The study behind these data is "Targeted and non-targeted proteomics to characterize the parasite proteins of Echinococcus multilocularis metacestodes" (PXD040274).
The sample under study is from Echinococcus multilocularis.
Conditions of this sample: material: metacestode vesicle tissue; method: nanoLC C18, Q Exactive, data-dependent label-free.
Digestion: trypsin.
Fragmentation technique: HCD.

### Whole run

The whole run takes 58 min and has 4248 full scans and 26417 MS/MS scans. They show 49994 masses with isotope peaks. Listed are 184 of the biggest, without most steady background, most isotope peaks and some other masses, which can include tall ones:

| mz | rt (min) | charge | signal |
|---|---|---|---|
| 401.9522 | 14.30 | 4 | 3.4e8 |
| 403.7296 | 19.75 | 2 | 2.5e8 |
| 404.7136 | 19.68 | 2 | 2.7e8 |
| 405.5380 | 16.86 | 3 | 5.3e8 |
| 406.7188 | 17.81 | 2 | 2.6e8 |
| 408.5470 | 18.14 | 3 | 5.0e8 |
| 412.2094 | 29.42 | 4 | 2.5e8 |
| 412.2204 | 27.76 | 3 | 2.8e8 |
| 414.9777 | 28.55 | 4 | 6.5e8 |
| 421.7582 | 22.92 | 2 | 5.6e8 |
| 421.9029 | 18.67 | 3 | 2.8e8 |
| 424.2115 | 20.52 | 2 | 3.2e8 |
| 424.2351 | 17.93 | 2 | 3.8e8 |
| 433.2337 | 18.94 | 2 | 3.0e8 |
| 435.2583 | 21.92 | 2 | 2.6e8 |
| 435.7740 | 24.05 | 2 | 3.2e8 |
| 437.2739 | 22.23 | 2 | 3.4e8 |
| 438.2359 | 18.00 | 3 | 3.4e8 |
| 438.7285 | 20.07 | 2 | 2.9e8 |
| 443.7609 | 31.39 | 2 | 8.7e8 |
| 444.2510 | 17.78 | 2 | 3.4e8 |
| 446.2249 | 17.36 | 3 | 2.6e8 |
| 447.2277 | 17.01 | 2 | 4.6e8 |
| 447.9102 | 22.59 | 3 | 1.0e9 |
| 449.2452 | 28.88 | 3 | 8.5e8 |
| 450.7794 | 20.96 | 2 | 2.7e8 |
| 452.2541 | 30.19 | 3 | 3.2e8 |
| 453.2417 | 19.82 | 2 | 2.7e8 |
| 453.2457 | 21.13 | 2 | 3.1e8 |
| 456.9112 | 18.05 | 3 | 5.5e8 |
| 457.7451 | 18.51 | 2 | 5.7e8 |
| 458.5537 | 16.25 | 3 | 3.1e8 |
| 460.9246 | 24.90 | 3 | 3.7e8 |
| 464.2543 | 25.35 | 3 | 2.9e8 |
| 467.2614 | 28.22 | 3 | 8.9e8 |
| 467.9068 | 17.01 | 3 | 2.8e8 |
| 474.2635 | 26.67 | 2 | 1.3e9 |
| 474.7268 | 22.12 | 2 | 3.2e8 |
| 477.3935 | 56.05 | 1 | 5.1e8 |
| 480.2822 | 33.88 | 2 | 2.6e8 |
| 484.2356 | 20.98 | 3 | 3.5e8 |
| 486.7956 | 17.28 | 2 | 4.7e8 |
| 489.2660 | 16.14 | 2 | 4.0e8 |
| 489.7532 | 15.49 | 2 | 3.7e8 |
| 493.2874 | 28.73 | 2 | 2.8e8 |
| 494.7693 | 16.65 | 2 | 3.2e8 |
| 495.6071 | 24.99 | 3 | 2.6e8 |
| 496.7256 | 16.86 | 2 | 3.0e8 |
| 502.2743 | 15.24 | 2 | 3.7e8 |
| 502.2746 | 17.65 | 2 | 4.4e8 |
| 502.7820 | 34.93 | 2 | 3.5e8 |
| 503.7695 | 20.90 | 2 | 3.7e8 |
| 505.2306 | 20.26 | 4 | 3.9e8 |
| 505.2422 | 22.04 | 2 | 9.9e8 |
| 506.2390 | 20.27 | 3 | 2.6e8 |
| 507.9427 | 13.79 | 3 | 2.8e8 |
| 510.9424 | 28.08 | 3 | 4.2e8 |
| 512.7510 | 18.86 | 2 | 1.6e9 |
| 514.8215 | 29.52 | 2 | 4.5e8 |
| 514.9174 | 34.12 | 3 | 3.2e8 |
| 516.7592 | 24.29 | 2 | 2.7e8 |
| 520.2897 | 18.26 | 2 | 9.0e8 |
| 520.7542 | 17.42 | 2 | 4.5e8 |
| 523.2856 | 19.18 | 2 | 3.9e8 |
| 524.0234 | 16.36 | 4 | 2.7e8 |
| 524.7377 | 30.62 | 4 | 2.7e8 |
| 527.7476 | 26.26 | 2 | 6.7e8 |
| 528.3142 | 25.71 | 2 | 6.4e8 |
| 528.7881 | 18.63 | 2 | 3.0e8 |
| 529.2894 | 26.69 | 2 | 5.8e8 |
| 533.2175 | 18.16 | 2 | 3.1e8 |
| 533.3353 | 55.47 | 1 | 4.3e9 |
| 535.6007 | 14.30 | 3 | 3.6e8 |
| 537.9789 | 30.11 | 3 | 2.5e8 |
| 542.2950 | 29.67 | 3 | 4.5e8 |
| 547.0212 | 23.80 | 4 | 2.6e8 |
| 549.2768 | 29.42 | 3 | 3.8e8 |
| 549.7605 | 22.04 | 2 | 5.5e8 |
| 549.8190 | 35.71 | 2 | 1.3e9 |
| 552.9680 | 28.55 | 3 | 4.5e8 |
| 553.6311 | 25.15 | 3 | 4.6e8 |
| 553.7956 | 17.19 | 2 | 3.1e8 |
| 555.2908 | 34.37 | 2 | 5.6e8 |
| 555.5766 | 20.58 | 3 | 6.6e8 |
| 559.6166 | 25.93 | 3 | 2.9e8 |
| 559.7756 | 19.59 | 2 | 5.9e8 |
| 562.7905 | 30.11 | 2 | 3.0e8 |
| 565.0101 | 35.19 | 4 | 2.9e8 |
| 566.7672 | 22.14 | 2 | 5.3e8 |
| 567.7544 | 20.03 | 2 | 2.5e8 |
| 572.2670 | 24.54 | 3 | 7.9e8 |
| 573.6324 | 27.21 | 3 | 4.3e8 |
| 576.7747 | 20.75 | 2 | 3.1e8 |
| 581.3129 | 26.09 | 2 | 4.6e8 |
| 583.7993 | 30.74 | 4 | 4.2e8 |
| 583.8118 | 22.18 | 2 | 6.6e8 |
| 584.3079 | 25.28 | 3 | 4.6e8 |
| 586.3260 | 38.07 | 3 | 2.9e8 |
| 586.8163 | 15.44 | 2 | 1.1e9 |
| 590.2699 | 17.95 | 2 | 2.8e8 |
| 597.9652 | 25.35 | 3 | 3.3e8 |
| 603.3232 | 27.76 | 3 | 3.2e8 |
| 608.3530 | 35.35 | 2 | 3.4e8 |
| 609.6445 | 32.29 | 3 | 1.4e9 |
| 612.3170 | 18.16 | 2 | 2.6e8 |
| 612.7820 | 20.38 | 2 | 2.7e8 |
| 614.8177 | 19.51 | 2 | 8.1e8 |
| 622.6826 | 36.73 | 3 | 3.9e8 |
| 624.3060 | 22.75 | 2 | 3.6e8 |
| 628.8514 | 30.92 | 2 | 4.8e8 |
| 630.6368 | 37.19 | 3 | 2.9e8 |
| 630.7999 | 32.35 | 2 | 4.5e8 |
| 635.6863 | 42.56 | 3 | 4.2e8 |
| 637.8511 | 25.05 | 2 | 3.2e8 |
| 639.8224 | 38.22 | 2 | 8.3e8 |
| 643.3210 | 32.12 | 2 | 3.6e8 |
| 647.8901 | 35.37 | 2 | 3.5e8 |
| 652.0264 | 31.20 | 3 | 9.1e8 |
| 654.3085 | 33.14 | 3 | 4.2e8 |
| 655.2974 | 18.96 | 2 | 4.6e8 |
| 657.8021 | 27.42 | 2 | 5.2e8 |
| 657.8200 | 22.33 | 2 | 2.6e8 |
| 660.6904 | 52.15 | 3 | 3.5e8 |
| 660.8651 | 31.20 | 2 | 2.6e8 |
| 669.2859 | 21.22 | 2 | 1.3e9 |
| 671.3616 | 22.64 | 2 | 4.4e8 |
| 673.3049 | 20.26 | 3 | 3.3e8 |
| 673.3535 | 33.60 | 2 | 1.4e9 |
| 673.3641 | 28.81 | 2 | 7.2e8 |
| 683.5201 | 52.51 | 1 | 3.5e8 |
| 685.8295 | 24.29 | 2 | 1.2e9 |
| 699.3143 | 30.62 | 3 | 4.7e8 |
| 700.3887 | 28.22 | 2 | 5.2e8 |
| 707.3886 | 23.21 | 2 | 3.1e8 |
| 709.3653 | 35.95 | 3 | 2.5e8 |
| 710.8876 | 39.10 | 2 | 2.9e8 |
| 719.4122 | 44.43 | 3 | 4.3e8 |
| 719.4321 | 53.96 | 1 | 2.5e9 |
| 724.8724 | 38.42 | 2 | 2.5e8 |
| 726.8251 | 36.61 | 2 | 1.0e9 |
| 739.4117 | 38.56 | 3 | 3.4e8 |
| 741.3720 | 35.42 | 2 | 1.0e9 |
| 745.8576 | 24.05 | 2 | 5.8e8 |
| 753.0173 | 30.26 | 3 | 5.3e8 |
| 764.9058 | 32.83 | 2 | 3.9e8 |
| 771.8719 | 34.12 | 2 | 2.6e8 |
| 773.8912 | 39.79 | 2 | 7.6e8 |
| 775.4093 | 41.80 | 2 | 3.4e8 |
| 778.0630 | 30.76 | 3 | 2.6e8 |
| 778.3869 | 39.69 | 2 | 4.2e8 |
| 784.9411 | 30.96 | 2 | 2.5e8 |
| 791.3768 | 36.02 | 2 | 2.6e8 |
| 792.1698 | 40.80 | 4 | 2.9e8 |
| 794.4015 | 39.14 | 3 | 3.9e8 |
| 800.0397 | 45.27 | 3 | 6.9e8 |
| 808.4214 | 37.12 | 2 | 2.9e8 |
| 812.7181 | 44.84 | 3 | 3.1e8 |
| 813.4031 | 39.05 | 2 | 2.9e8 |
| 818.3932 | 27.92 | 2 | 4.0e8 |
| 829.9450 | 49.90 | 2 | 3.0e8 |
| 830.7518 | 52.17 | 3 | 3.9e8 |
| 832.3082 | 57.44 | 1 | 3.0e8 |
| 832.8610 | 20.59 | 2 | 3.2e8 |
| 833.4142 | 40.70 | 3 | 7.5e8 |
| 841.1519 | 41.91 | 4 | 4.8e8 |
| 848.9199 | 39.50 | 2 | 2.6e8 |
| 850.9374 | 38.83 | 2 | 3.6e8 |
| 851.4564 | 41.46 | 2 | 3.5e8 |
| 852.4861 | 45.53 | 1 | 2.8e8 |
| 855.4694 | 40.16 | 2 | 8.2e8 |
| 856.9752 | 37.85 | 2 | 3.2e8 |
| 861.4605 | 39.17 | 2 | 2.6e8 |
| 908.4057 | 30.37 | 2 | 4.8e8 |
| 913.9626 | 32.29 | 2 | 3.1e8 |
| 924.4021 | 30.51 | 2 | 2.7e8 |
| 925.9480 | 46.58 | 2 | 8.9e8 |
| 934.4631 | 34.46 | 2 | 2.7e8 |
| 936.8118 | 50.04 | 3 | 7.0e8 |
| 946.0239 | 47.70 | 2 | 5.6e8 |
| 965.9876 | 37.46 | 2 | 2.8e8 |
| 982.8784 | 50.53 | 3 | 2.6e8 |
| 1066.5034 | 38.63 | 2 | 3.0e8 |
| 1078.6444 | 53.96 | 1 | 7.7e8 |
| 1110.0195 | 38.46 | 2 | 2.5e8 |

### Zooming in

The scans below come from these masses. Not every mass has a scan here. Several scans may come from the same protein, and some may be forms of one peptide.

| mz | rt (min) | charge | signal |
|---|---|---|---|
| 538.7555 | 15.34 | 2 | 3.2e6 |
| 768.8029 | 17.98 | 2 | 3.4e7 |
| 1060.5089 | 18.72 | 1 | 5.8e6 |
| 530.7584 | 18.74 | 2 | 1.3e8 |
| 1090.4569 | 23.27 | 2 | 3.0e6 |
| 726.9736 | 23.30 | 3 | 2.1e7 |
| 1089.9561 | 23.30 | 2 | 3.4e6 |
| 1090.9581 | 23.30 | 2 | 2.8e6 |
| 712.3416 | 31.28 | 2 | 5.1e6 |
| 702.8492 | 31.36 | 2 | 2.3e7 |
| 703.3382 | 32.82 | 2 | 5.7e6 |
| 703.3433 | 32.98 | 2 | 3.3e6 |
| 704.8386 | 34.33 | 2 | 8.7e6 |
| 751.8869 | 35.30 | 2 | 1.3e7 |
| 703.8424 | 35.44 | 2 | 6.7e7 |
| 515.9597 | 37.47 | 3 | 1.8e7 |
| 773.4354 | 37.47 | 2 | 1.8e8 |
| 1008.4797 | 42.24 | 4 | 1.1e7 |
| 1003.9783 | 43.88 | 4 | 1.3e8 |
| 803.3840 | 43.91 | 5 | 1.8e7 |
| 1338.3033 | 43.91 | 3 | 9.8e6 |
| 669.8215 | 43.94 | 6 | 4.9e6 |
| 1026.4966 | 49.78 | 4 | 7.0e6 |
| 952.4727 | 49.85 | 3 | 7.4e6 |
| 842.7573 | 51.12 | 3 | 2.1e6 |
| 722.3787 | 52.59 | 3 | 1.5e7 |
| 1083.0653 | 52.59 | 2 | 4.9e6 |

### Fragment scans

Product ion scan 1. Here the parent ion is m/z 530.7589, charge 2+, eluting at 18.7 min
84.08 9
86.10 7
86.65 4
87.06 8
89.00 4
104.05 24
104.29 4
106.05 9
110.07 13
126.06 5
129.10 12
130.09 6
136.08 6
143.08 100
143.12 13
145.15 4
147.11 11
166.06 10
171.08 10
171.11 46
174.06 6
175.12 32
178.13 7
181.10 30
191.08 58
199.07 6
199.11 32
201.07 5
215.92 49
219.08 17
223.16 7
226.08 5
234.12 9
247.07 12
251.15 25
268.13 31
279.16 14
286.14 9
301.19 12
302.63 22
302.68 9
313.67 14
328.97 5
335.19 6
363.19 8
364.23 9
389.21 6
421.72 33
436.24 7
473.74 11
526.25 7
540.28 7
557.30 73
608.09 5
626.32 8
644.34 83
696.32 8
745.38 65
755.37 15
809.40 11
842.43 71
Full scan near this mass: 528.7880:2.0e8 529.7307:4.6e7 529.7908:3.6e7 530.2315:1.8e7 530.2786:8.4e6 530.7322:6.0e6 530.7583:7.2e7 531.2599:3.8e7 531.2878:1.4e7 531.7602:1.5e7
Annotated peaks: 104.05 imm(M) | 143.12 int(AV-CO) | 171.11 int(AV) | 175.12 y1 | 181.10 int(PT-H2O) | 191.08 a2 | 199.11 int(PT) | 201.07 b2-H2O | 219.08 b2 | 268.13 int(PTS-H2O) | 279.16 y5++ | 286.14 int(PTS) | 313.67 y6-H2O++ | 389.21 y3 | 421.72 y8++ | 540.28 y5-NH3 | 557.30 y5 | 644.34 y6 | 745.38 y7 | 842.43 y8
Likeliest peptide: SMPTSPAVDR, 99%

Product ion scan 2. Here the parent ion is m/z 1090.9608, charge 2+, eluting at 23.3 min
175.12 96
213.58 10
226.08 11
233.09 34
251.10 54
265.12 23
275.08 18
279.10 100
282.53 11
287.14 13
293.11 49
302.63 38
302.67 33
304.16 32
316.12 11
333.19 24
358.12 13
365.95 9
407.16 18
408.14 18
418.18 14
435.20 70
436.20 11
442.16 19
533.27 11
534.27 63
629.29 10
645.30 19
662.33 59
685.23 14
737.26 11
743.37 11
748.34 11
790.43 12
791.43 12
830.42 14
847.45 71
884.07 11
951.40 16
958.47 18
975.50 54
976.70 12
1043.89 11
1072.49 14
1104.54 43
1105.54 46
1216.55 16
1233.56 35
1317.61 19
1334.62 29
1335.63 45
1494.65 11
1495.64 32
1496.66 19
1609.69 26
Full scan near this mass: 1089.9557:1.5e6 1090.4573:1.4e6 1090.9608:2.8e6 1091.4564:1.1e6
Annotated peaks: 175.12 y1 | 251.10 a2 | 265.12 int(YE-CO) | 275.08 int(NC[Carbamidomethyl]) | 279.10 b2 | 287.14 y2-NH3 | 293.11 int(YE) | 304.16 y2 | 407.16 int(YEN) | 408.14 int(DYE) | 418.18 y3-NH3 | 435.20 y3 | 442.16 b3 | 534.27 y4 | 645.30 y5-NH3 | 662.33 y5 | 685.23 b5 | 790.43 y6 | 830.42 y7-NH3 | 847.45 y7 | 958.47 y8-NH3 | 975.50 y8 | 1104.54 y9 | 1105.54 y9 isotope | 1216.55 y10-NH3 | 1317.61 y11-NH3 | 1334.62 y11 | 1335.63 y11 isotope | 1494.65 y12
Likeliest peptide: YDYENC[Carbamidomethyl]TEEQGKQVMER as its M+2 isotope, 75%; YDYEN[Deamidated]C[Carbamidomethyl]TEEQGKQVMER as its M+1 isotope, 20%

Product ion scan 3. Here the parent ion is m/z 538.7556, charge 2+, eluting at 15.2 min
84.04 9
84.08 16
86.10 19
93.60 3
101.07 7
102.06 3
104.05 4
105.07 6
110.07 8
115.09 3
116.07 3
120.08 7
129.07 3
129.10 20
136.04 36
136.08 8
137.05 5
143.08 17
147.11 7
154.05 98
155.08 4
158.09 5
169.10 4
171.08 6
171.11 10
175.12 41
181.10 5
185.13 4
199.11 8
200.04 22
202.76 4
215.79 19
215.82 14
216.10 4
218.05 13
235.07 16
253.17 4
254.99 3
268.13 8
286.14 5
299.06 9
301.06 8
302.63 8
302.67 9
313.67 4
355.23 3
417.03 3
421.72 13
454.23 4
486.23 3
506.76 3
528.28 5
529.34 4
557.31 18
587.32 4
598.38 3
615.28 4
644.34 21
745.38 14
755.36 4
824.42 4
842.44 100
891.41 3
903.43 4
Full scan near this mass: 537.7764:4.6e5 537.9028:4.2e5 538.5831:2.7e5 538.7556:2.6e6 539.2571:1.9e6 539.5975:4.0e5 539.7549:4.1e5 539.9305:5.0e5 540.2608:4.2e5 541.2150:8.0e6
Relative to scan 1, the neutral mass is about 15.99 Da heavier. Shared peaks include scan 1's y1, y5, y6, y7, y8 and y8++. Shifted by that mass: that scan's b2 to 235.07.
Annotated peaks: 104.05 imm(M) | 158.09 y1-NH3 | 171.08 b2-CH4SO | 175.12 y1 | 235.07 b2 | 268.13 b3-CH4SO | 286.14 int(PTS) | 313.67 y6-H2O++ | 421.72 y8++ | 454.23 int(PTSPA) | 486.23 y9-H2O++ | 506.76 p-CH4SO++ | 557.31 y5 | 644.34 y6 | 745.38 y7 | 824.42 y8-H2O | 842.44 y8
Likeliest peptide: SM[Oxidation]PTSPAVDR, 99%

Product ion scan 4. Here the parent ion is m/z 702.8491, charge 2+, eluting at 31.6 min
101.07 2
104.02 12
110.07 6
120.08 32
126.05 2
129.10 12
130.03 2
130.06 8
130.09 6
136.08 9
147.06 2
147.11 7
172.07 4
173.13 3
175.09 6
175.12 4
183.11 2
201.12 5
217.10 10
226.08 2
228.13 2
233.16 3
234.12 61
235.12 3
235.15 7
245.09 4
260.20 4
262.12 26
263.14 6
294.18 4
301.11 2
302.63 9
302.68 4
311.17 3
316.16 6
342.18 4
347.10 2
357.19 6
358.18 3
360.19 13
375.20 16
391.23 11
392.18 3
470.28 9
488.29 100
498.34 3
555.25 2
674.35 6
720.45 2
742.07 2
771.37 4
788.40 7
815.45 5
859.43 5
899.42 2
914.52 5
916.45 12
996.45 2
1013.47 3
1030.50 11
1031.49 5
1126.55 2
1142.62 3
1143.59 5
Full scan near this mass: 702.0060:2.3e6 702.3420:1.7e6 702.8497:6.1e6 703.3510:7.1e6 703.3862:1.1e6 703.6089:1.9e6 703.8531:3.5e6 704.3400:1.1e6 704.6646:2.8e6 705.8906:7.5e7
Annotated peaks: 120.08 imm(F) | 129.10 y1-H2O | 130.09 y1-NH3 | 147.11 y1 | 228.13 int(LN) | 234.12 a2 | 245.09 b2-NH3 | 262.12 b2 | 294.18 y2 | 301.11 int(NGE) | 342.18 int(PPF) | 357.19 b3-H2O | 358.18 b3-NH3 | 375.20 b3 | 391.23 y3 | 470.28 y4-H2O | 488.29 y4 | 674.35 y6 | 771.37 y7-NH3 | 788.40 y7 | 859.43 y8 | 899.42 y9-NH3 | 916.45 y9 | 996.45 b10-H2O | 1013.47 y10-NH3 | 1030.50 y10 | 1126.55 y11-NH3
Likeliest peptide: NFLNGANGEPPFK, 99%

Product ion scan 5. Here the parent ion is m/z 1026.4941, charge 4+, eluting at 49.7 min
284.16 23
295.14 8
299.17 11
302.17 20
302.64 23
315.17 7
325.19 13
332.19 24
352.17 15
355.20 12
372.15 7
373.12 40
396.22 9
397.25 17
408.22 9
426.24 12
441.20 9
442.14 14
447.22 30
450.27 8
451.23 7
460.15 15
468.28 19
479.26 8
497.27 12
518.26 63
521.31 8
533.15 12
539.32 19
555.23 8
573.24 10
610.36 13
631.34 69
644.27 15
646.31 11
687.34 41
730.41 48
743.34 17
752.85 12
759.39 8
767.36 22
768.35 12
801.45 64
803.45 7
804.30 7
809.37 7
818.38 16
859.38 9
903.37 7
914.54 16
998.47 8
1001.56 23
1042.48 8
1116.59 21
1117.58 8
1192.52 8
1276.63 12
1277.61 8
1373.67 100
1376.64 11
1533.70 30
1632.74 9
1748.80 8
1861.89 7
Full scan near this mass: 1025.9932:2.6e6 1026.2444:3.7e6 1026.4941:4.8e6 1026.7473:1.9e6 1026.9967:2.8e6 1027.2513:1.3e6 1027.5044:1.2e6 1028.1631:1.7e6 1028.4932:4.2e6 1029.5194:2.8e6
Annotated peaks: 284.16 b3-H2O | 295.14 int(FF) | 299.17 int(IGQ) | 302.17 b3 | 315.17 y3-NH3 | 332.19 y3 | 352.17 int(GFF) | 372.15 int(ADNA) | 373.12 int(PC[Carbamidomethyl]D) | 397.25 b4-H2O | 447.22 y4 | 451.23 int(GFFV) | 460.15 int(PC[Carbamidomethyl]DS) | 468.28 b5-H2O | 518.26 y5 | 533.15 int(C[Carbamidomethyl]PC[Carbamidomethyl]D) | 539.32 b6-H2O | 573.24 int(PC[Carbamidomethyl]DSL) | 610.36 b7-H2O | 631.34 y6 | 644.27 int(PC[Carbamidomethyl]DSLA) | 687.34 y13++ | 730.41 y7 | 752.85 b15++ | 767.36 y14++ | 801.45 y8 | 809.37 b16-H2O++ | 818.38 b16++ | 914.54 y9 | 1001.56 y10 | 1116.59 y11 | 1276.63 y12 | 1373.67 y13 | 1533.70 y14
Likeliest peptide: TISLAAAFDGDGDRNMIIGQAGFFVC[Carbamidomethyl]PC[Carbamidomethyl]DSLAVIADNAK as its M+2 isotope, 90%

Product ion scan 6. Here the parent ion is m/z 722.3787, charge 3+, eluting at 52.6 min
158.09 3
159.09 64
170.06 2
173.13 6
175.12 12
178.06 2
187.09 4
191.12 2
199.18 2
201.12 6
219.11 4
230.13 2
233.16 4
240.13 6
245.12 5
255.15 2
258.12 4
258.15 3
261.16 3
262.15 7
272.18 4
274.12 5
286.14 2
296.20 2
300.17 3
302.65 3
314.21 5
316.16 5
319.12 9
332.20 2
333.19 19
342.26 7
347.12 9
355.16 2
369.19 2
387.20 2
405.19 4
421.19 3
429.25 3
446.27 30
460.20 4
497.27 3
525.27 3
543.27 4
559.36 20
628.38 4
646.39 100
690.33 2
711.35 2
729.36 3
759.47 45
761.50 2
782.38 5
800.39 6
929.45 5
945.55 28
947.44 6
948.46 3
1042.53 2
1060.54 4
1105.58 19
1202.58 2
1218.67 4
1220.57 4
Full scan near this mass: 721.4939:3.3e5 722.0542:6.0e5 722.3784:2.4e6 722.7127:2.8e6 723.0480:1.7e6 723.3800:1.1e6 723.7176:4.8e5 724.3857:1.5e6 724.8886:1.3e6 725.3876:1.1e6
Annotated peaks: 158.09 y1-NH3 | 159.09 imm(W) | 173.13 int(LS-CO) | 175.12 y1 | 187.09 b3++ | 191.12 int(AF-CO) | 201.12 int(LS) | 219.11 int(AF) | 233.16 int(FL-CO) | 240.13 b2-H2O | 245.12 y2-NH3 | 258.15 b2 | 261.16 int(FL) | 262.15 y2 | 272.18 int(IW-CO) | 274.12 int(LC[Carbamidomethyl]) | 286.14 int(DGI) | 296.20 int(LSI-H2O) | 300.17 int(IW) | 314.21 int(LSI) | 316.16 y3-NH3 | 319.12 int(C[Carbamidomethyl]W-CO) | 332.20 int(AFL) | 333.19 y3 | 347.12 int(C[Carbamidomethyl]W) | 355.16 b3-H2O | 369.19 int(WLS-H2O) | 387.20 int(WLS) | 405.19 int(WAF) | 421.19 int(FLC[Carbamidomethyl]) | 429.25 y4-NH3 | 446.27 y4 | 460.20 int(LC[Carbamidomethyl]W) | 525.27 b5-H2O | 559.36 y5 | 628.38 y6-H2O | 646.39 y6 | 711.35 b6-H2O | 729.36 b6 | 759.47 y7 | 782.38 b7-H2O | 800.39 b7 | 929.45 b8-H2O | 945.55 y8 | 1042.53 b9-H2O | 1060.54 b9 | 1105.58 y9 | 1218.67 y10 | 1220.57 b10
Likeliest peptide: EKDGIWAFLC[Carbamidomethyl]WLSILASR, 99%

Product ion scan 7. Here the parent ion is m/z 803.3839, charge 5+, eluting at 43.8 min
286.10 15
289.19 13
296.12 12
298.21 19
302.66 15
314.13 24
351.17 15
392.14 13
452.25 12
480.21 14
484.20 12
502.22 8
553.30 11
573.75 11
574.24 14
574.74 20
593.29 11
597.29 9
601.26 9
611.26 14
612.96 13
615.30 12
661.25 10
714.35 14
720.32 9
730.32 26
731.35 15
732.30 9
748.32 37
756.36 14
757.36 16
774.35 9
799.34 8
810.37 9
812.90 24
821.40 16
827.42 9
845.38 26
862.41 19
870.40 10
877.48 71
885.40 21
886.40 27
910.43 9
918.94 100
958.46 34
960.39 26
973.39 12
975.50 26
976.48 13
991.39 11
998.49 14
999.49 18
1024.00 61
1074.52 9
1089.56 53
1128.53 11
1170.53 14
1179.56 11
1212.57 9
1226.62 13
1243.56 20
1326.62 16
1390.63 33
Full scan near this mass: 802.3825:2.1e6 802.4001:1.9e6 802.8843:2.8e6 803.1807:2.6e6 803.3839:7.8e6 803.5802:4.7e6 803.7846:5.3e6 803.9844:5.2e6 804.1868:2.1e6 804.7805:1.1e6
Annotated peaks: 289.19 y3 | 296.12 int(PES-H2O) | 298.21 b3 | 314.13 int(PES) | 452.25 y4 | 553.30 y5 | 611.26 int(PDFGGH) | 612.96 y17+++ | 615.30 int(PESSTL) | 812.90 y15++ | 845.38 b8-NH3 | 862.41 b8 | 877.48 y8 | 910.43 y17-NH3++ | 918.94 y17++ | 958.46 b9-NH3 | 975.50 b9 | 1024.00 y19++ | 1074.52 y20++ | 1089.56 y10 | 1226.62 y11
Likeliest peptide: ALLMDNFGLPESSTLDC[Carbamidomethyl]TPLPDFGGHHPDPNLTYAAK as its M+1 isotope, 90%

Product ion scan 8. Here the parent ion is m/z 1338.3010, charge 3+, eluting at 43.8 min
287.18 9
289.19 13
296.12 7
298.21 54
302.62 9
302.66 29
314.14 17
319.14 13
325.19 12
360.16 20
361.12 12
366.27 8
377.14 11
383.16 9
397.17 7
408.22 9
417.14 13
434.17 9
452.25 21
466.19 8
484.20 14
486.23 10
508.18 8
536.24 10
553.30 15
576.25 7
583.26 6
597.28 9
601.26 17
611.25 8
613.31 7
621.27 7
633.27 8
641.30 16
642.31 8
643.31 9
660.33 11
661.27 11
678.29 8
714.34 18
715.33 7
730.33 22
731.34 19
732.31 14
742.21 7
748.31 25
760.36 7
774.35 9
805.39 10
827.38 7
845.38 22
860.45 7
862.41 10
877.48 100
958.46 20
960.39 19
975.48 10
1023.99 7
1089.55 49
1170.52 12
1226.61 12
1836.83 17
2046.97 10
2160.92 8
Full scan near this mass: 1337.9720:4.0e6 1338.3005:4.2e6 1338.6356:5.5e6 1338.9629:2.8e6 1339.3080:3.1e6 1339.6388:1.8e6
Annotated peaks: 289.19 y3 | 296.12 int(PES-H2O) | 298.21 b3 | 314.14 int(PES) | 319.14 int(NFG) | 325.19 y6-NH3++ | 360.16 int(LMD) | 361.12 int(MDN) | 377.14 int(DNF) | 434.17 int(DNFG) | 452.25 y4 | 508.18 int(MDNF) | 553.30 y5 | 611.25 int(PDFGGH) | 641.30 b6-NH3 | 660.33 int(PNLTYA) | 805.39 b7 | 845.38 b8-NH3 | 860.45 y8-NH3 | 862.41 b8 | 877.48 y8 | 958.46 b9-NH3 | 975.48 b9 | 1023.99 y19++ | 1089.55 y10 | 1226.61 y11 | 1836.83 y17 | 2046.97 y19
Likeliest peptide: ALLMDNFGLPESSTLDC[Carbamidomethyl]TPLPDFGGHHPDPNLTYAAK as its M+1 isotope, 90%

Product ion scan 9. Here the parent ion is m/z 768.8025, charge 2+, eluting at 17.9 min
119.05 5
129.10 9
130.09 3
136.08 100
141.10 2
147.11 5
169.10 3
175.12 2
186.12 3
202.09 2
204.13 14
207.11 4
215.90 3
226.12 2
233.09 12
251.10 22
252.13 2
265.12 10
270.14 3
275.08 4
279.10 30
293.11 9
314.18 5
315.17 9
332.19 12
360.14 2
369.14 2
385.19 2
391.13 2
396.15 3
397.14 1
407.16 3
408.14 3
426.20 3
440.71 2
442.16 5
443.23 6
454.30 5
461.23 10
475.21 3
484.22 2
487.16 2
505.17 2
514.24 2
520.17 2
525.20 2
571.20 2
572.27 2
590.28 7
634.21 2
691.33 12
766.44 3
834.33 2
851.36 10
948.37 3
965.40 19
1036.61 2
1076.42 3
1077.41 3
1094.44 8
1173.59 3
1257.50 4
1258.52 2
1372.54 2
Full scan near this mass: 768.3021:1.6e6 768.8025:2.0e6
Annotated peaks: 129.10 y1-H2O | 130.09 y1-NH3 | 136.08 imm(Y) | 147.11 y1 | 186.12 y2-H2O | 204.13 y2 | 251.10 a2 | 265.12 int(YE-CO) | 275.08 int(NC[Carbamidomethyl]) | 279.10 b2 | 293.11 int(YE) | 314.18 y3-H2O | 315.17 y3-NH3 | 332.19 y3 | 360.14 int(TEE) | 391.13 int(C[Carbamidomethyl]TE) | 407.16 int(YEN) | 408.14 int(DYE) | 442.16 b3 | 443.23 y4-H2O | 461.23 y4 | 505.17 int(ENC[Carbamidomethyl]T) | 520.17 int(C[Carbamidomethyl]TEE) | 571.20 b4 | 590.28 y5 | 691.33 y6 | 834.33 y7-NH3 | 851.36 y7 | 948.37 y8-NH3 | 965.40 y8 | 1076.42 y9-H2O | 1077.41 y9-NH3 | 1094.44 y9 | 1257.50 y10 | 1372.54 y11
Likeliest peptide: YDYENC[Carbamidomethyl]TEEQGK as its M+1 isotope, 99%

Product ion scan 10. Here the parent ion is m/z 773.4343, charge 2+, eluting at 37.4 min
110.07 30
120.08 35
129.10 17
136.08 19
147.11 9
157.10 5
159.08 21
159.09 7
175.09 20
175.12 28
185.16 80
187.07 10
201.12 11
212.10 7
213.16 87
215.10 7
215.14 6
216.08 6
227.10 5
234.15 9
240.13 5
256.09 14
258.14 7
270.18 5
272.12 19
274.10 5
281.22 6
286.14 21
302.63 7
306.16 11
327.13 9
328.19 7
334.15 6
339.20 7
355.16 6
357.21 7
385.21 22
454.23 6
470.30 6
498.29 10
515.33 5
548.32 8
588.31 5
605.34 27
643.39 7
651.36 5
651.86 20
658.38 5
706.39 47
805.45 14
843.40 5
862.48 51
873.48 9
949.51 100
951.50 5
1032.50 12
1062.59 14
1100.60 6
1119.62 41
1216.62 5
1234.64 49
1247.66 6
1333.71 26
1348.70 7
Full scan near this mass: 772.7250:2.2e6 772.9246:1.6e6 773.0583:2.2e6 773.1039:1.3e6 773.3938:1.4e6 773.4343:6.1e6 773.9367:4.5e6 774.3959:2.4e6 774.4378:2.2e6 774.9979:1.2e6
Annotated peaks: 129.10 int(GV-CO) | 136.08 imm(Y) | 157.10 int(GV) | 159.08 int(TG) | 175.12 y1 | 185.16 a2 | 201.12 int(LS) | 213.16 b2 | 215.10 int(VD) | 240.13 int(GLS-H2O) | 258.14 int(GLS) | 272.12 int(VDG) | 286.14 int(DGL) | 328.19 int(LVD) | 357.21 int(LSGV) | 385.21 int(LVDG) | 548.32 y4 | 588.31 y5-NH3 | 605.34 y5 | 706.39 y6 | 805.45 y7 | 862.48 y8 | 949.51 y9 | 1062.59 y10 | 1119.62 y11 | 1234.64 y12 | 1333.71 y13
Likeliest peptide: VLVDGLSGVTGPYIR, 99%

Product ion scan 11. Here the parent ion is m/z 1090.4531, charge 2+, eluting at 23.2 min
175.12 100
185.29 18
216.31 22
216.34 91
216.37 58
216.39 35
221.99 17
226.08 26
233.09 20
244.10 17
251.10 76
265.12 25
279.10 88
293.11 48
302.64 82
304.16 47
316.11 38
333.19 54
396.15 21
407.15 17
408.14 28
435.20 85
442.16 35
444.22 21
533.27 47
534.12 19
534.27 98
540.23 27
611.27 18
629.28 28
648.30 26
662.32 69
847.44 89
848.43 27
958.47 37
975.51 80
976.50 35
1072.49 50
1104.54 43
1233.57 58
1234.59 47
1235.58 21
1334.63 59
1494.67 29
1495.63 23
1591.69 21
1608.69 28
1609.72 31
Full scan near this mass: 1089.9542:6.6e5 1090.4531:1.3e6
Annotated peaks: 175.12 y1 | 251.10 a2 | 265.12 int(YE-CO) | 279.10 b2 | 293.11 int(YE) | 304.16 y2 | 407.15 int(YEN) | 408.14 int(DYE) | 435.20 y3 | 442.16 b3 | 534.27 y4 | 662.32 y5 | 847.44 y7 | 958.47 y8-NH3 | 975.51 y8 | 1104.54 y9 | 1233.57 y10 | 1334.63 y11 | 1494.67 y12 | 1591.69 y13-NH3 | 1608.69 y13
Likeliest peptide: YDYENC[Carbamidomethyl]TEEQGKQVMER as its M+1 isotope, 90%; YDYEN[Deamidated]C[Carbamidomethyl]TEEQGKQVMER, 5%

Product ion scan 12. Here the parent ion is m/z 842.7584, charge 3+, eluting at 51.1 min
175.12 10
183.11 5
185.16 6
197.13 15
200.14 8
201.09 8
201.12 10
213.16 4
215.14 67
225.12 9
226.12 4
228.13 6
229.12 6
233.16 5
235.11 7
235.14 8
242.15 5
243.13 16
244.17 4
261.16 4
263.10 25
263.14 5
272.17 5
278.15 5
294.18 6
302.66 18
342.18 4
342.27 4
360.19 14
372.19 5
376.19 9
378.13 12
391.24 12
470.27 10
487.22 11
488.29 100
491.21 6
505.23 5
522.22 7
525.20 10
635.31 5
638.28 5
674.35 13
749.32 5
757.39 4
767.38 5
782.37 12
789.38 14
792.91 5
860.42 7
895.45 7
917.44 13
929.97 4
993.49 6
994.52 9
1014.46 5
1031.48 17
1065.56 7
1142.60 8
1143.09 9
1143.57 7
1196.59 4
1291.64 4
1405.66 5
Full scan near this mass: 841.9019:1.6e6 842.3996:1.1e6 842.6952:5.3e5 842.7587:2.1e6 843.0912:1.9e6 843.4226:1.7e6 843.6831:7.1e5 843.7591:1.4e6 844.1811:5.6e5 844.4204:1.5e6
Compared with scan 4, this peptide measures about 1121.57 Da heavier. Shared peaks include scan 4's y2, y3, y4 and y6.
Annotated peaks: 200.14 int(LN-CO) | 201.12 int(DL-CO) | 215.14 a2 | 225.12 b2-H2O | 228.13 int(LN) | 229.12 int(DL) | 233.16 int(IF-CO) | 235.11 int(FD-CO) | 243.13 b2 | 261.16 int(IF) | 263.10 int(FD) | 294.18 y2 | 342.18 int(PPF) | 372.19 b3-H2O | 376.19 int(IFD) | 378.13 int(DFD) | 391.24 y3 | 470.27 y4-H2O | 487.22 b4-H2O | 488.29 y4 | 491.21 int(DFDL) | 505.23 b4 | 525.20 int(FDFD) | 674.35 y6 | 749.32 b6-H2O | 767.38 y14++ | 789.38 y7 | 860.42 y8 | 917.44 y9 | 993.49 b8 | 1014.46 y10-NH3 | 1031.48 y10 | 1291.64 y12 | 1405.66 y13
Likeliest peptide: EIFDFDLIKNFLNGAN[Deamidated]GEPPFK, 99%

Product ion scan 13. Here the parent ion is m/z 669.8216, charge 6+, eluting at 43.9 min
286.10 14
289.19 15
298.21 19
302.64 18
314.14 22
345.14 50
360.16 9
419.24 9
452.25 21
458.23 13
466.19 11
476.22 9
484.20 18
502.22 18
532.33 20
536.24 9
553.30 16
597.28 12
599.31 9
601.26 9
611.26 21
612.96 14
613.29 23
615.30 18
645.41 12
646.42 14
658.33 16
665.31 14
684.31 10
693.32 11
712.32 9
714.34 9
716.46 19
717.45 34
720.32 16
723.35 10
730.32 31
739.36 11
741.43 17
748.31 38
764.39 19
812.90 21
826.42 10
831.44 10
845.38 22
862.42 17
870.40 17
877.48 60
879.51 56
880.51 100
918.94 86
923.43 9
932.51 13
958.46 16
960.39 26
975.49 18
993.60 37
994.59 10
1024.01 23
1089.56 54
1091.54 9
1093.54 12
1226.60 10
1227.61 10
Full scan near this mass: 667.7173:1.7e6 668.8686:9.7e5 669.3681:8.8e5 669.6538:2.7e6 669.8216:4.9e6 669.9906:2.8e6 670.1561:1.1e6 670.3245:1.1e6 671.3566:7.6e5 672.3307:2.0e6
Annotated peaks: 289.19 y3 | 298.21 b3 | 314.14 int(PES) | 360.16 int(LMD) | 452.25 y4 | 502.22 int(PESST) | 553.30 y5 | 611.26 int(PDFGGH) | 612.96 y17+++ | 613.29 y17+++ isotope | 615.30 int(PESSTL) | 658.33 b6 | 739.36 y14++ | 812.90 y15++ | 845.38 b8-NH3 | 862.42 b8 | 870.40 y16++ | 877.48 y8 | 918.94 y17++ | 958.46 b9-NH3 | 975.49 b9 | 1024.01 y19++ | 1089.56 y10 | 1226.60 y11 | 1227.61 y11 isotope
Likeliest peptide: ALLMDNFGLPESSTLDC[Carbamidomethyl]TPLPDFGGHHPDPNLTYAAK as its M+2 isotope, 90%

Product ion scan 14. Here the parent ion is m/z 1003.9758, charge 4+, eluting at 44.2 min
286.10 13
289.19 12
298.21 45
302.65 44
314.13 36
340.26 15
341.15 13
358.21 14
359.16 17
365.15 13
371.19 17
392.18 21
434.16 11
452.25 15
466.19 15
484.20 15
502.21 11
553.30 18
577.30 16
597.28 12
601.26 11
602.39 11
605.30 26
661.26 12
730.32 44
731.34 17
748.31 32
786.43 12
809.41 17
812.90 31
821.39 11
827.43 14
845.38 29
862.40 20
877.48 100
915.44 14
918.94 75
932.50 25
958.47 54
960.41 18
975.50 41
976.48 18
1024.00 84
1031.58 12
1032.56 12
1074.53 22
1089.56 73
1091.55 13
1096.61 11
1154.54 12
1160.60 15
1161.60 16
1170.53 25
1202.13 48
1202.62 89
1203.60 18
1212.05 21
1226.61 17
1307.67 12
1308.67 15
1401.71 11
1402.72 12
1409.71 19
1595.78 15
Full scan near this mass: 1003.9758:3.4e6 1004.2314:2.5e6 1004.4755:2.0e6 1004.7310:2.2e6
Annotated peaks: 289.19 y3 | 298.21 b3 | 314.13 int(PES) | 358.21 int(LLM) | 434.16 int(DNFG) | 452.25 y4 | 553.30 y5 | 605.30 y11-NH3++ | 812.90 y15++ | 845.38 b8-NH3 | 877.48 y8 | 918.94 y17++ | 958.47 b9-NH3 | 975.50 b9 | 1024.00 y19++ | 1074.53 y20++ | 1089.56 y10 | 1154.54 y21++ | 1212.05 y22++ | 1226.61 y11
Likeliest peptide: ALLMDNFGLPESSTLDC[Carbamidomethyl]TPLPDFGGHHPDPNLTYAAK as its M+1 isotope, 75%; ALLMDN[Deamidated]FGLPESSTLDC[Carbamidomethyl]TPLPDFGGHHPDPNLTYAAK, 10%

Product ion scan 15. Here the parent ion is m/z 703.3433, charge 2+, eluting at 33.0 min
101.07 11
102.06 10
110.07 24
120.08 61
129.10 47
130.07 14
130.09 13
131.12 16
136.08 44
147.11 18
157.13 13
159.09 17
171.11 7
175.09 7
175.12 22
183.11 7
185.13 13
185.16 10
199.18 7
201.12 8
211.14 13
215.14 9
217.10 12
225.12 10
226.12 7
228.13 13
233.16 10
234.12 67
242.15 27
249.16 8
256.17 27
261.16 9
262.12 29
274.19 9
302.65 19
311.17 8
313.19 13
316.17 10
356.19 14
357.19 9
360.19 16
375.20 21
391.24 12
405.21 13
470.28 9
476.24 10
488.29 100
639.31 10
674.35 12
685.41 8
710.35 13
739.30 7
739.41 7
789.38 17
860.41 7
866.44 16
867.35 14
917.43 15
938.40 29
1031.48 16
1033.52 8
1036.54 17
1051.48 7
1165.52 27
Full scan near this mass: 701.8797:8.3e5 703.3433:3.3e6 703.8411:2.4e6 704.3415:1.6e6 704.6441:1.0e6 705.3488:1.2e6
Against scan 4, the neutral mass is about 0.99 Da heavier. Shared peaks include that scan's b2, b3, y1, y3, y4 and y6. Shifted by that mass: scan 4's y7 to 789.38, y8 to 860.41, y9 to 917.43, y10 to 1031.48.
Annotated peaks: 102.06 imm(E) | 120.08 imm(F) | 129.10 y1-H2O | 130.09 y1-NH3 | 147.11 y1 | 234.12 a2 | 262.12 b2 | 356.19 int(LNGA) | 357.19 b3-H2O | 375.20 b3 | 391.24 y3 | 470.28 y4-H2O | 488.29 y4 | 674.35 y6 | 789.38 y7 | 860.41 y8 | 917.43 y9 | 1031.48 y10
Likeliest peptide: NFLNGAN[Deamidated]GEPPFK, 99%

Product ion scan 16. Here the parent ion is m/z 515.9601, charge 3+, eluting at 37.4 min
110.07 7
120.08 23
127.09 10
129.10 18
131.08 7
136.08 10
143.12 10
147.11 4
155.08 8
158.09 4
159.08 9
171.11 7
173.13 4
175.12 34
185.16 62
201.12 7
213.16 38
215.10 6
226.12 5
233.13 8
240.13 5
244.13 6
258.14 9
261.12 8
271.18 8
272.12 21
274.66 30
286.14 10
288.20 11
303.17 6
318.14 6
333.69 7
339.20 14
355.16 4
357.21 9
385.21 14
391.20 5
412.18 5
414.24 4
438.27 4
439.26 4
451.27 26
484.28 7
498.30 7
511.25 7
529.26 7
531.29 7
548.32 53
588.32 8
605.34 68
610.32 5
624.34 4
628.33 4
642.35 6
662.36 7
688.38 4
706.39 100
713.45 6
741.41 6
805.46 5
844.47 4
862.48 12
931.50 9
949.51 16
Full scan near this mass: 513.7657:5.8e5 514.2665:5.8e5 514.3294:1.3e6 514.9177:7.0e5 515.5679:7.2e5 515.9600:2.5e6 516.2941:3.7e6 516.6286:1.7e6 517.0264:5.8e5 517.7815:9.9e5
Same neutral mass as scan 10, at another charge and at about the same time. Shared peaks include that scan's b2, y1, y4, y5, y6, y7, y8 and y9.
Annotated peaks: 127.09 int(GP-CO) | 131.08 int(TG-CO) | 136.08 imm(Y) | 143.12 int(GL-CO) | 155.08 int(GP) | 158.09 y1-NH3 | 159.08 int(TG) | 171.11 int(GL) | 173.13 int(LS-CO) | 175.12 y1 | 185.16 a2 | 201.12 int(LS) | 213.16 b2 | 215.10 int(VD) | 226.12 int(SGV-H2O) | 233.13 int(PY-CO) | 240.13 int(GLS-H2O) | 244.13 int(SGV) | 258.14 int(GLS) | 261.12 int(PY) | 271.18 y2-NH3 | 272.12 int(VDG) | 274.66 y4++ | 286.14 int(DGL) | 288.20 y2 | 303.17 y5++ | 318.14 int(GPY) | 357.21 int(LSGV) | 385.21 int(LVDG) | 451.27 y3 | 484.28 b5 | 531.29 y4-NH3 | 548.32 y4 | 588.32 y5-NH3 | 605.34 y5 | 688.38 y6-H2O | 706.39 y6 | 741.41 b8 | 805.46 y7 | 844.47 y8-H2O | 862.48 y8 | 931.50 y9-H2O | 949.51 y9
Likeliest peptide: VLVDGLSGVTGPYIR, 99%

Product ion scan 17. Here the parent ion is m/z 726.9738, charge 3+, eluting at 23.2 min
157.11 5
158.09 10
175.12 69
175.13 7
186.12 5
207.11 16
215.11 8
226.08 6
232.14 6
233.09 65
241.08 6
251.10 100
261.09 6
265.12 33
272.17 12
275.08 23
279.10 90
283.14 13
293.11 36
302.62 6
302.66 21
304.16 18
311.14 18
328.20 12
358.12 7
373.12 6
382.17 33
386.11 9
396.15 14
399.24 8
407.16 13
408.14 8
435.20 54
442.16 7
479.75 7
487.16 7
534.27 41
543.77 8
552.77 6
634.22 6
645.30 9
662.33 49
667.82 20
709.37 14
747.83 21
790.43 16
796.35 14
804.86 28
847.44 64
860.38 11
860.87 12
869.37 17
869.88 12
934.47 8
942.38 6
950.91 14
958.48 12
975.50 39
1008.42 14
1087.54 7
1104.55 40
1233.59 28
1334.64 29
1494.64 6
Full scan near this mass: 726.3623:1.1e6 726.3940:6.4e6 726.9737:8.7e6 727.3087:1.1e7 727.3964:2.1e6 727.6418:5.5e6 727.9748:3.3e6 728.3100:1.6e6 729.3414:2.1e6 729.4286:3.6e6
Annotated peaks: 157.11 y1-H2O | 158.09 y1-NH3 | 175.12 y1 | 186.12 int(GK) | 251.10 a2 | 261.09 b2-H2O | 265.12 int(YE-CO) | 275.08 int(NC[Carbamidomethyl]) | 279.10 b2 | 293.11 int(YE) | 304.16 y2 | 407.16 int(YEN) | 408.14 int(DYE) | 435.20 y3 | 442.16 b3 | 479.75 y8-NH3++ | 534.27 y4 | 543.77 y9-H2O++ | 552.77 y9++ | 645.30 y5-NH3 | 662.33 y5 | 667.82 y11++ | 747.83 y12++ | 790.43 y6 | 796.35 y13-NH3++ | 804.86 y13++ | 847.44 y7 | 860.38 y14-H2O++ | 860.87 y14-NH3++ | 869.37 y14++ | 942.38 y15-NH3++ | 950.91 y15++ | 958.48 y8-NH3 | 975.50 y8 | 1008.42 y16++ | 1104.55 y9 | 1233.59 y10 | 1334.64 y11
Likeliest peptide: YDYENC[Carbamidomethyl]TEEQGKQVMER, 99%

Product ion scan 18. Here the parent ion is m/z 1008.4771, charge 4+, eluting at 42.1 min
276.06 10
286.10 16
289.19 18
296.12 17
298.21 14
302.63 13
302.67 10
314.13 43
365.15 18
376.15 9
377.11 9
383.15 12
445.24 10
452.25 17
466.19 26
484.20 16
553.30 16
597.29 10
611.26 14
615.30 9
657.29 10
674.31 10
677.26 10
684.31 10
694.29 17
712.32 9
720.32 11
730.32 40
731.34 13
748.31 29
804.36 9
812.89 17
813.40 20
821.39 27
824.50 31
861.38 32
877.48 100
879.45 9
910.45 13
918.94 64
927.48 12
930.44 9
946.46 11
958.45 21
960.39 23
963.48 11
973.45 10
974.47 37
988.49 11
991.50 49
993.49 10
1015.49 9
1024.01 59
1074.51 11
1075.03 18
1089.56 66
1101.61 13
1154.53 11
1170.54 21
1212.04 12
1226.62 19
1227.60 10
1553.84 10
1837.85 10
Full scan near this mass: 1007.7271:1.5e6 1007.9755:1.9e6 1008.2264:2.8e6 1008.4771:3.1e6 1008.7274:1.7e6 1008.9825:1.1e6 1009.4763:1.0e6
Annotated peaks: 276.06 int(DC[Carbamidomethyl]) | 289.19 y3 | 296.12 int(PES-H2O) | 298.21 b3 | 314.13 int(PES) | 376.15 int(LM[Oxidation]D) | 377.11 int(M[Oxidation]DN) | 445.24 b4 | 452.25 y4 | 553.30 y5 | 611.26 int(PDFGGH) | 615.30 int(PESSTL) | 657.29 b6-NH3 | 674.31 b6 | 804.36 b7-NH3 | 812.89 y15++ | 813.40 y15++ isotope | 821.39 b7 | 861.38 b8-NH3 | 877.48 y8 | 918.94 y17++ | 974.47 b9-NH3 | 991.50 b9 | 1015.49 y19-NH3++ | 1024.01 y19++ | 1074.51 y20++ | 1089.56 y10 | 1154.53 y21++ | 1212.04 y22++ | 1226.62 y11
Likeliest peptide: ALLM[Oxidation]DNFGLPESSTLDC[Carbamidomethyl]TPLPDFGGHHPDPNLTYAAK as its M+3 isotope, 90%

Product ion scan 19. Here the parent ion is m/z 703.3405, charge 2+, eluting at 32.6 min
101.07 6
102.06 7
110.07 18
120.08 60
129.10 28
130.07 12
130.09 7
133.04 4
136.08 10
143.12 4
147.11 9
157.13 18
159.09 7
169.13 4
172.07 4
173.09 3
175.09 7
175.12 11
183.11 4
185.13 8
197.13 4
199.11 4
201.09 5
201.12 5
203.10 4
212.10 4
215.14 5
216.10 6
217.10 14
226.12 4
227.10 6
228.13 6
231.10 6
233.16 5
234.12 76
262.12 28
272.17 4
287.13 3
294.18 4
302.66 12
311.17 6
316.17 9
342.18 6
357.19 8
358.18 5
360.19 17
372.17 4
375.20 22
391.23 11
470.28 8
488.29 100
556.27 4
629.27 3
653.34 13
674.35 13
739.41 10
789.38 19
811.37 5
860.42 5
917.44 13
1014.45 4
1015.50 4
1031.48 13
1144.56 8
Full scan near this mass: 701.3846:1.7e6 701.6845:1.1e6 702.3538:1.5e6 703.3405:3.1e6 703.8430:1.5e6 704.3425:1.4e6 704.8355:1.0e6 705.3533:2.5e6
Same precursor as scan 15 and at about the same time. Recurring here: that scan's y1, y3, y4, y6, y7, y8, y9 and y10.
Annotated peaks: 102.06 imm(E) | 120.08 imm(F) | 129.10 y1-H2O | 130.09 y1-NH3 | 147.11 y1 | 172.07 int(NG) | 199.11 int(EP-CO) | 227.10 int(EP) | 228.13 int(LN) | 234.12 a2 | 262.12 b2 | 294.18 y2 | 342.18 int(PPF) | 357.19 b3-H2O | 358.18 b3-NH3 | 375.20 b3 | 391.23 y3 | 470.28 y4-H2O | 488.29 y4 | 674.35 y6 | 789.38 y7 | 860.42 y8 | 917.44 y9 | 1014.45 y10-NH3 | 1031.48 y10 | 1144.56 y11
Likeliest peptide: NFLNGAN[Deamidated]GEPPFK, 99%

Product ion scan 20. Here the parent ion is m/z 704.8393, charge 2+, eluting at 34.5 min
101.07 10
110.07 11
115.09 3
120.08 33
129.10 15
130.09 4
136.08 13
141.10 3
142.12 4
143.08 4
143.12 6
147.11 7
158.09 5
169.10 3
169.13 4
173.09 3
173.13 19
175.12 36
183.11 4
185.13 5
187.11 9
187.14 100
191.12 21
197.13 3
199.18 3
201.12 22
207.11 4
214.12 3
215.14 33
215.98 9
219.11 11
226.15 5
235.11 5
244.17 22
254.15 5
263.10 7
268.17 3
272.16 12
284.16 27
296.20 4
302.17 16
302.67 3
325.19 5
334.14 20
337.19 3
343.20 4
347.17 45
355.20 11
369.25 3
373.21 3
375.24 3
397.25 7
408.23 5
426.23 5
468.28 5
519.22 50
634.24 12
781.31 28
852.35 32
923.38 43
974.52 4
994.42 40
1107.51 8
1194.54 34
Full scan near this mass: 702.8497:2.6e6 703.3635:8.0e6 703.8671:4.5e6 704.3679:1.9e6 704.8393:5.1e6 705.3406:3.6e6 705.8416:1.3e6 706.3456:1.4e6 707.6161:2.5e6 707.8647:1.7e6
Annotated peaks: 115.09 int(AA-CO) | 120.08 imm(F) | 143.08 int(AA) | 158.09 y1-NH3 | 173.13 int(IS-CO) | 175.12 y1 | 183.11 int(IS-H2O) | 185.13 int(LA) | 187.14 a2 | 191.12 int(AF-CO) | 197.13 b2-H2O | 201.12 int(IS) | 214.12 int(AAA) | 215.14 b2 | 219.11 int(AF) | 235.11 int(FD-CO) | 254.15 int(SLA-H2O) | 263.10 int(FD) | 272.16 int(SLA) | 284.16 b3-H2O | 302.17 b3 | 334.14 int(AFD) | 343.20 int(SLAA) | 347.17 y3 | 397.25 b4-H2O | 468.28 b5-H2O | 519.22 y5 | 634.24 y6 | 781.31 y7 | 852.35 y8 | 923.38 y9 | 994.42 y10 | 1107.51 y11 | 1194.54 y12
Likeliest peptide: TISLAAAFDGDGDR, 99%

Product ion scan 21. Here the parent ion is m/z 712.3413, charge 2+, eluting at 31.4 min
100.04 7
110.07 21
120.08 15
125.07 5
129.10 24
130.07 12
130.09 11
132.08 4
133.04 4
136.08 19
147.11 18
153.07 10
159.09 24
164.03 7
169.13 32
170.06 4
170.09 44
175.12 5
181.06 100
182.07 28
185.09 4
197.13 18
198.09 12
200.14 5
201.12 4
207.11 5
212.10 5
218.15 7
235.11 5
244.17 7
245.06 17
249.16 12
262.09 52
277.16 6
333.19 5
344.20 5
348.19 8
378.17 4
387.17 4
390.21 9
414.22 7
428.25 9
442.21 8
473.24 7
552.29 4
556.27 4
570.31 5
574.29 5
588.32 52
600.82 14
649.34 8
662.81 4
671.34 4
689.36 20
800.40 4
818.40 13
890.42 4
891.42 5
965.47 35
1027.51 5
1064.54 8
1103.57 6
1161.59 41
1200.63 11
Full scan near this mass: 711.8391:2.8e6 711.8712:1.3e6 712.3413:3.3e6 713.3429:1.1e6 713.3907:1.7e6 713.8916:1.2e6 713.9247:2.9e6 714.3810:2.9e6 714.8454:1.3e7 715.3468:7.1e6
Annotated peaks: 120.08 imm(F) | 129.10 y1-H2O | 130.09 y1-NH3 | 147.11 y1 | 159.09 imm(W) | 198.09 b2-CH4SO | 245.06 b2-NH3 | 262.09 b2 | 333.19 y2 | 390.21 y3 | 442.21 int(PTGW) | 473.24 int(PVFE) | 570.31 y5-H2O | 574.29 int(PVFET) | 588.32 y5 | 671.34 int(PVFETP) | 689.36 y6 | 818.40 y7 | 965.47 y8 | 1064.54 y9 | 1161.59 y10
Likeliest peptide: NM[Oxidation]PVFETPTGWK as its M+1 isotope, 99%

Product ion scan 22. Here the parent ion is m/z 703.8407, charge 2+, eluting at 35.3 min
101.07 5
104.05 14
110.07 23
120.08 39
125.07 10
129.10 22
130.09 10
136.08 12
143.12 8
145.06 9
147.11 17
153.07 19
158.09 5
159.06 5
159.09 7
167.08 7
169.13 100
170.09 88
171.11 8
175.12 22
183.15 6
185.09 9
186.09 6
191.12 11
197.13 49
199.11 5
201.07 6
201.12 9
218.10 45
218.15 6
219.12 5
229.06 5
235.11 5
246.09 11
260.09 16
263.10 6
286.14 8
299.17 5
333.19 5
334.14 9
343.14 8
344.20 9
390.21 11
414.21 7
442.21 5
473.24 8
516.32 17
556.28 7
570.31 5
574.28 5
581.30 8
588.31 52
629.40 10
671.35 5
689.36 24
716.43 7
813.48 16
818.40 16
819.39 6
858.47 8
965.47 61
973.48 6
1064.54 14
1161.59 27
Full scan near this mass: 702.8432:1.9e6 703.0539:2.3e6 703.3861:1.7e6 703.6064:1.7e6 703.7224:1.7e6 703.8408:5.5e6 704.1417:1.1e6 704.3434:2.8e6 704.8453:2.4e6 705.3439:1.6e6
Annotated peaks: 104.05 imm(M) | 120.08 imm(F) | 129.10 y1-H2O | 130.09 y1-NH3 | 147.11 y1 | 159.09 imm(W) | 218.10 a2 | 229.06 b2-NH3 | 246.09 b2 | 333.19 y2 | 343.14 b3 | 344.20 int(PVF) | 390.21 y3 | 442.21 b4 | 473.24 int(PVFE) | 570.31 y5-H2O | 574.28 int(PVFET) | 581.30 y10++ | 588.31 y5 | 671.35 y6-H2O | 689.36 y6 | 818.40 y7 | 965.47 y8 | 1064.54 y9 | 1161.59 y10
Likeliest peptide: NMPVFETPTGWK, 99%

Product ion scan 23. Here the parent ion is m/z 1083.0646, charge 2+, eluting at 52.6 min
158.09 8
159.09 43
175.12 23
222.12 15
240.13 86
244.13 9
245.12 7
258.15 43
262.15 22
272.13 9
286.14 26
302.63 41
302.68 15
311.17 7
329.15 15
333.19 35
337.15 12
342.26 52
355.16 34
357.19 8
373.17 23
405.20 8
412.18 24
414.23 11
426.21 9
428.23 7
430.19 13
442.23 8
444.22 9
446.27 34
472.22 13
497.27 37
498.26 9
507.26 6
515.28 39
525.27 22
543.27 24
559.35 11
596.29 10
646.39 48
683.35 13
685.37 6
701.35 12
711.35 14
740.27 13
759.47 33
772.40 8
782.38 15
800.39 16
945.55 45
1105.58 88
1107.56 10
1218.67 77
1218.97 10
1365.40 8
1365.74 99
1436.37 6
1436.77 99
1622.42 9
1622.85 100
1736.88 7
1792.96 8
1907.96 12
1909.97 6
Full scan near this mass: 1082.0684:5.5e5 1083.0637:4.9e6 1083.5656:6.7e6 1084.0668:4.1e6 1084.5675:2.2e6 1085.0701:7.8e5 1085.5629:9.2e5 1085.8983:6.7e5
The same neutral mass as scan 6, in a different charge state and at about the same time. Shared peaks include that scan's y3, y4, y5, y6, y7, y8, y9 and y10.
Annotated peaks: 158.09 y1-NH3 | 159.09 imm(W) | 175.12 y1 | 240.13 b2-H2O | 244.13 int(KD) | 245.12 y2-NH3 | 258.15 b2 | 262.15 y2 | 286.14 int(DGI) | 333.19 y3 | 355.16 b3-H2O | 373.17 b3 | 412.18 b4-H2O | 414.23 int(KDGI) | 428.23 int(GIWA) | 430.19 b4 | 446.27 y4 | 472.22 int(DGIW) | 525.27 b5-H2O | 559.35 y5 | 646.39 y6 | 711.35 b6-H2O | 759.47 y7 | 772.40 a7 | 782.38 b7-H2O | 800.39 b7 | 945.55 y8 | 1105.58 y9 | 1218.67 y10 | 1365.74 y11 | 1436.77 y12 | 1622.85 y13 | 1792.96 y15
Likeliest peptide: EKDGIWAFLC[Carbamidomethyl]WLSILASR, 99%

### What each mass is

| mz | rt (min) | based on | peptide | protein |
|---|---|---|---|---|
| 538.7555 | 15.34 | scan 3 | SM[Oxidation]PTSPAVDR | phosphoglucomutase (alpha-D-glucose-1,6-bisphosphate-dependent) (A0A068YB15) |
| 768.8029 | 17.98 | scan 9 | YDYENC[Carbamidomethyl]TEEQGK as its M+1 isotope | phosphoglucomutase (alpha-D-glucose-1,6-bisphosphate-dependent) (A0A068YB15) |
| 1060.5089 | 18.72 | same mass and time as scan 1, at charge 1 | SMPTSPAVDR | phosphoglucomutase (alpha-D-glucose-1,6-bisphosphate-dependent) (A0A068YB15) |
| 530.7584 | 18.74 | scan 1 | SMPTSPAVDR | phosphoglucomutase (alpha-D-glucose-1,6-bisphosphate-dependent) (A0A068YB15) |
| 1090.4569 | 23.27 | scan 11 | YDYENC[Carbamidomethyl]TEEQGKQVMER as its M+1 isotope | phosphoglucomutase (alpha-D-glucose-1,6-bisphosphate-dependent) (A0A068YB15) |
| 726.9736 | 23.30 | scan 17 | YDYENC[Carbamidomethyl]TEEQGKQVMER | phosphoglucomutase (alpha-D-glucose-1,6-bisphosphate-dependent) (A0A068YB15) |
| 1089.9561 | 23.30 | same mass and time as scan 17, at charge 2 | YDYENC[Carbamidomethyl]TEEQGKQVMER | phosphoglucomutase (alpha-D-glucose-1,6-bisphosphate-dependent) (A0A068YB15) |
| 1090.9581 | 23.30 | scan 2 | YDYENC[Carbamidomethyl]TEEQGKQVMER as its M+2 isotope (uncertain) | phosphoglucomutase (alpha-D-glucose-1,6-bisphosphate-dependent) (A0A068YB15) |
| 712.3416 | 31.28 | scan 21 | NM[Oxidation]PVFETPTGWK as its M+1 isotope | phosphoglucomutase (alpha-D-glucose-1,6-bisphosphate-dependent) (A0A068YB15) |
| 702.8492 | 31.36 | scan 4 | NFLNGANGEPPFK | phosphoglucomutase (alpha-D-glucose-1,6-bisphosphate-dependent) (A0A068YB15) |
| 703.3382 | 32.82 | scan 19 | NFLNGAN[Deamidated]GEPPFK | phosphoglucomutase (alpha-D-glucose-1,6-bisphosphate-dependent) (A0A068YB15) |
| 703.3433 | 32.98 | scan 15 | NFLNGAN[Deamidated]GEPPFK | phosphoglucomutase (alpha-D-glucose-1,6-bisphosphate-dependent) (A0A068YB15) |
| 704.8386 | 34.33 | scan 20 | TISLAAAFDGDGDR | phosphoglucomutase (alpha-D-glucose-1,6-bisphosphate-dependent) (A0A068YB15) |
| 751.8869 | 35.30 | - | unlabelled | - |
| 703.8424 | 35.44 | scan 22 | NMPVFETPTGWK | phosphoglucomutase (alpha-D-glucose-1,6-bisphosphate-dependent) (A0A068YB15) |
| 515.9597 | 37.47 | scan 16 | VLVDGLSGVTGPYIR | phosphoglucomutase (alpha-D-glucose-1,6-bisphosphate-dependent) (A0A068YB15) |
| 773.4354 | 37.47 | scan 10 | VLVDGLSGVTGPYIR | phosphoglucomutase (alpha-D-glucose-1,6-bisphosphate-dependent) (A0A068YB15) |
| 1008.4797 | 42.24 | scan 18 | ALLM[Oxidation]DNFGLPESSTLDC[Carbamidomethyl]TPLPDFGGHHPDPNLTYAAK as its M+3 isotope | phosphoglucomutase (alpha-D-glucose-1,6-bisphosphate-dependent) (A0A068YB15) |
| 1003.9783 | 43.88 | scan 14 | ALLMDNFGLPESSTLDC[Carbamidomethyl]TPLPDFGGHHPDPNLTYAAK as its M+1 isotope (uncertain) | phosphoglucomutase (alpha-D-glucose-1,6-bisphosphate-dependent) (A0A068YB15) |
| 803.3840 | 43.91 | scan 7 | ALLMDNFGLPESSTLDC[Carbamidomethyl]TPLPDFGGHHPDPNLTYAAK as its M+1 isotope | phosphoglucomutase (alpha-D-glucose-1,6-bisphosphate-dependent) (A0A068YB15) |
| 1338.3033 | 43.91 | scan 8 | ALLMDNFGLPESSTLDC[Carbamidomethyl]TPLPDFGGHHPDPNLTYAAK as its M+1 isotope | phosphoglucomutase (alpha-D-glucose-1,6-bisphosphate-dependent) (A0A068YB15) |
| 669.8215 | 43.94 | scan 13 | ALLMDNFGLPESSTLDC[Carbamidomethyl]TPLPDFGGHHPDPNLTYAAK as its M+2 isotope | phosphoglucomutase (alpha-D-glucose-1,6-bisphosphate-dependent) (A0A068YB15) |
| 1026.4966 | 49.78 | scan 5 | TISLAAAFDGDGDRNMIIGQAGFFVC[Carbamidomethyl]PC[Carbamidomethyl]DSLAVIADNAK as its M+2 isotope | phosphoglucomutase (alpha-D-glucose-1,6-bisphosphate-dependent) (A0A068YB15) |
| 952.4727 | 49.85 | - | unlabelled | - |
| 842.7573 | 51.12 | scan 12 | EIFDFDLIKNFLNGAN[Deamidated]GEPPFK | phosphoglucomutase (alpha-D-glucose-1,6-bisphosphate-dependent) (A0A068YB15) |
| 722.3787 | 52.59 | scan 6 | EKDGIWAFLC[Carbamidomethyl]WLSILASR | phosphoglucomutase (alpha-D-glucose-1,6-bisphosphate-dependent) (A0A068YB15) |
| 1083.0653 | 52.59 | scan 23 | EKDGIWAFLC[Carbamidomethyl]WLSILASR | phosphoglucomutase (alpha-D-glucose-1,6-bisphosphate-dependent) (A0A068YB15) |

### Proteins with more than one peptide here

- Scans 1, 2, 3, 4, 5, 6, 7, 8, 9, 10, 11, 12, 13, 14, 15, 16, 17, 18, 19, 20, 21, 22 and 23: 11 peptides of phosphoglucomutase (alpha-D-glucose-1,6-bisphosphate-dependent) (EmuJ_000943900, A0A068YB15). These scans cover residues 206-279, 289-327, 343-352, 358-369, 397-414 and 442-458 of its 577 residues.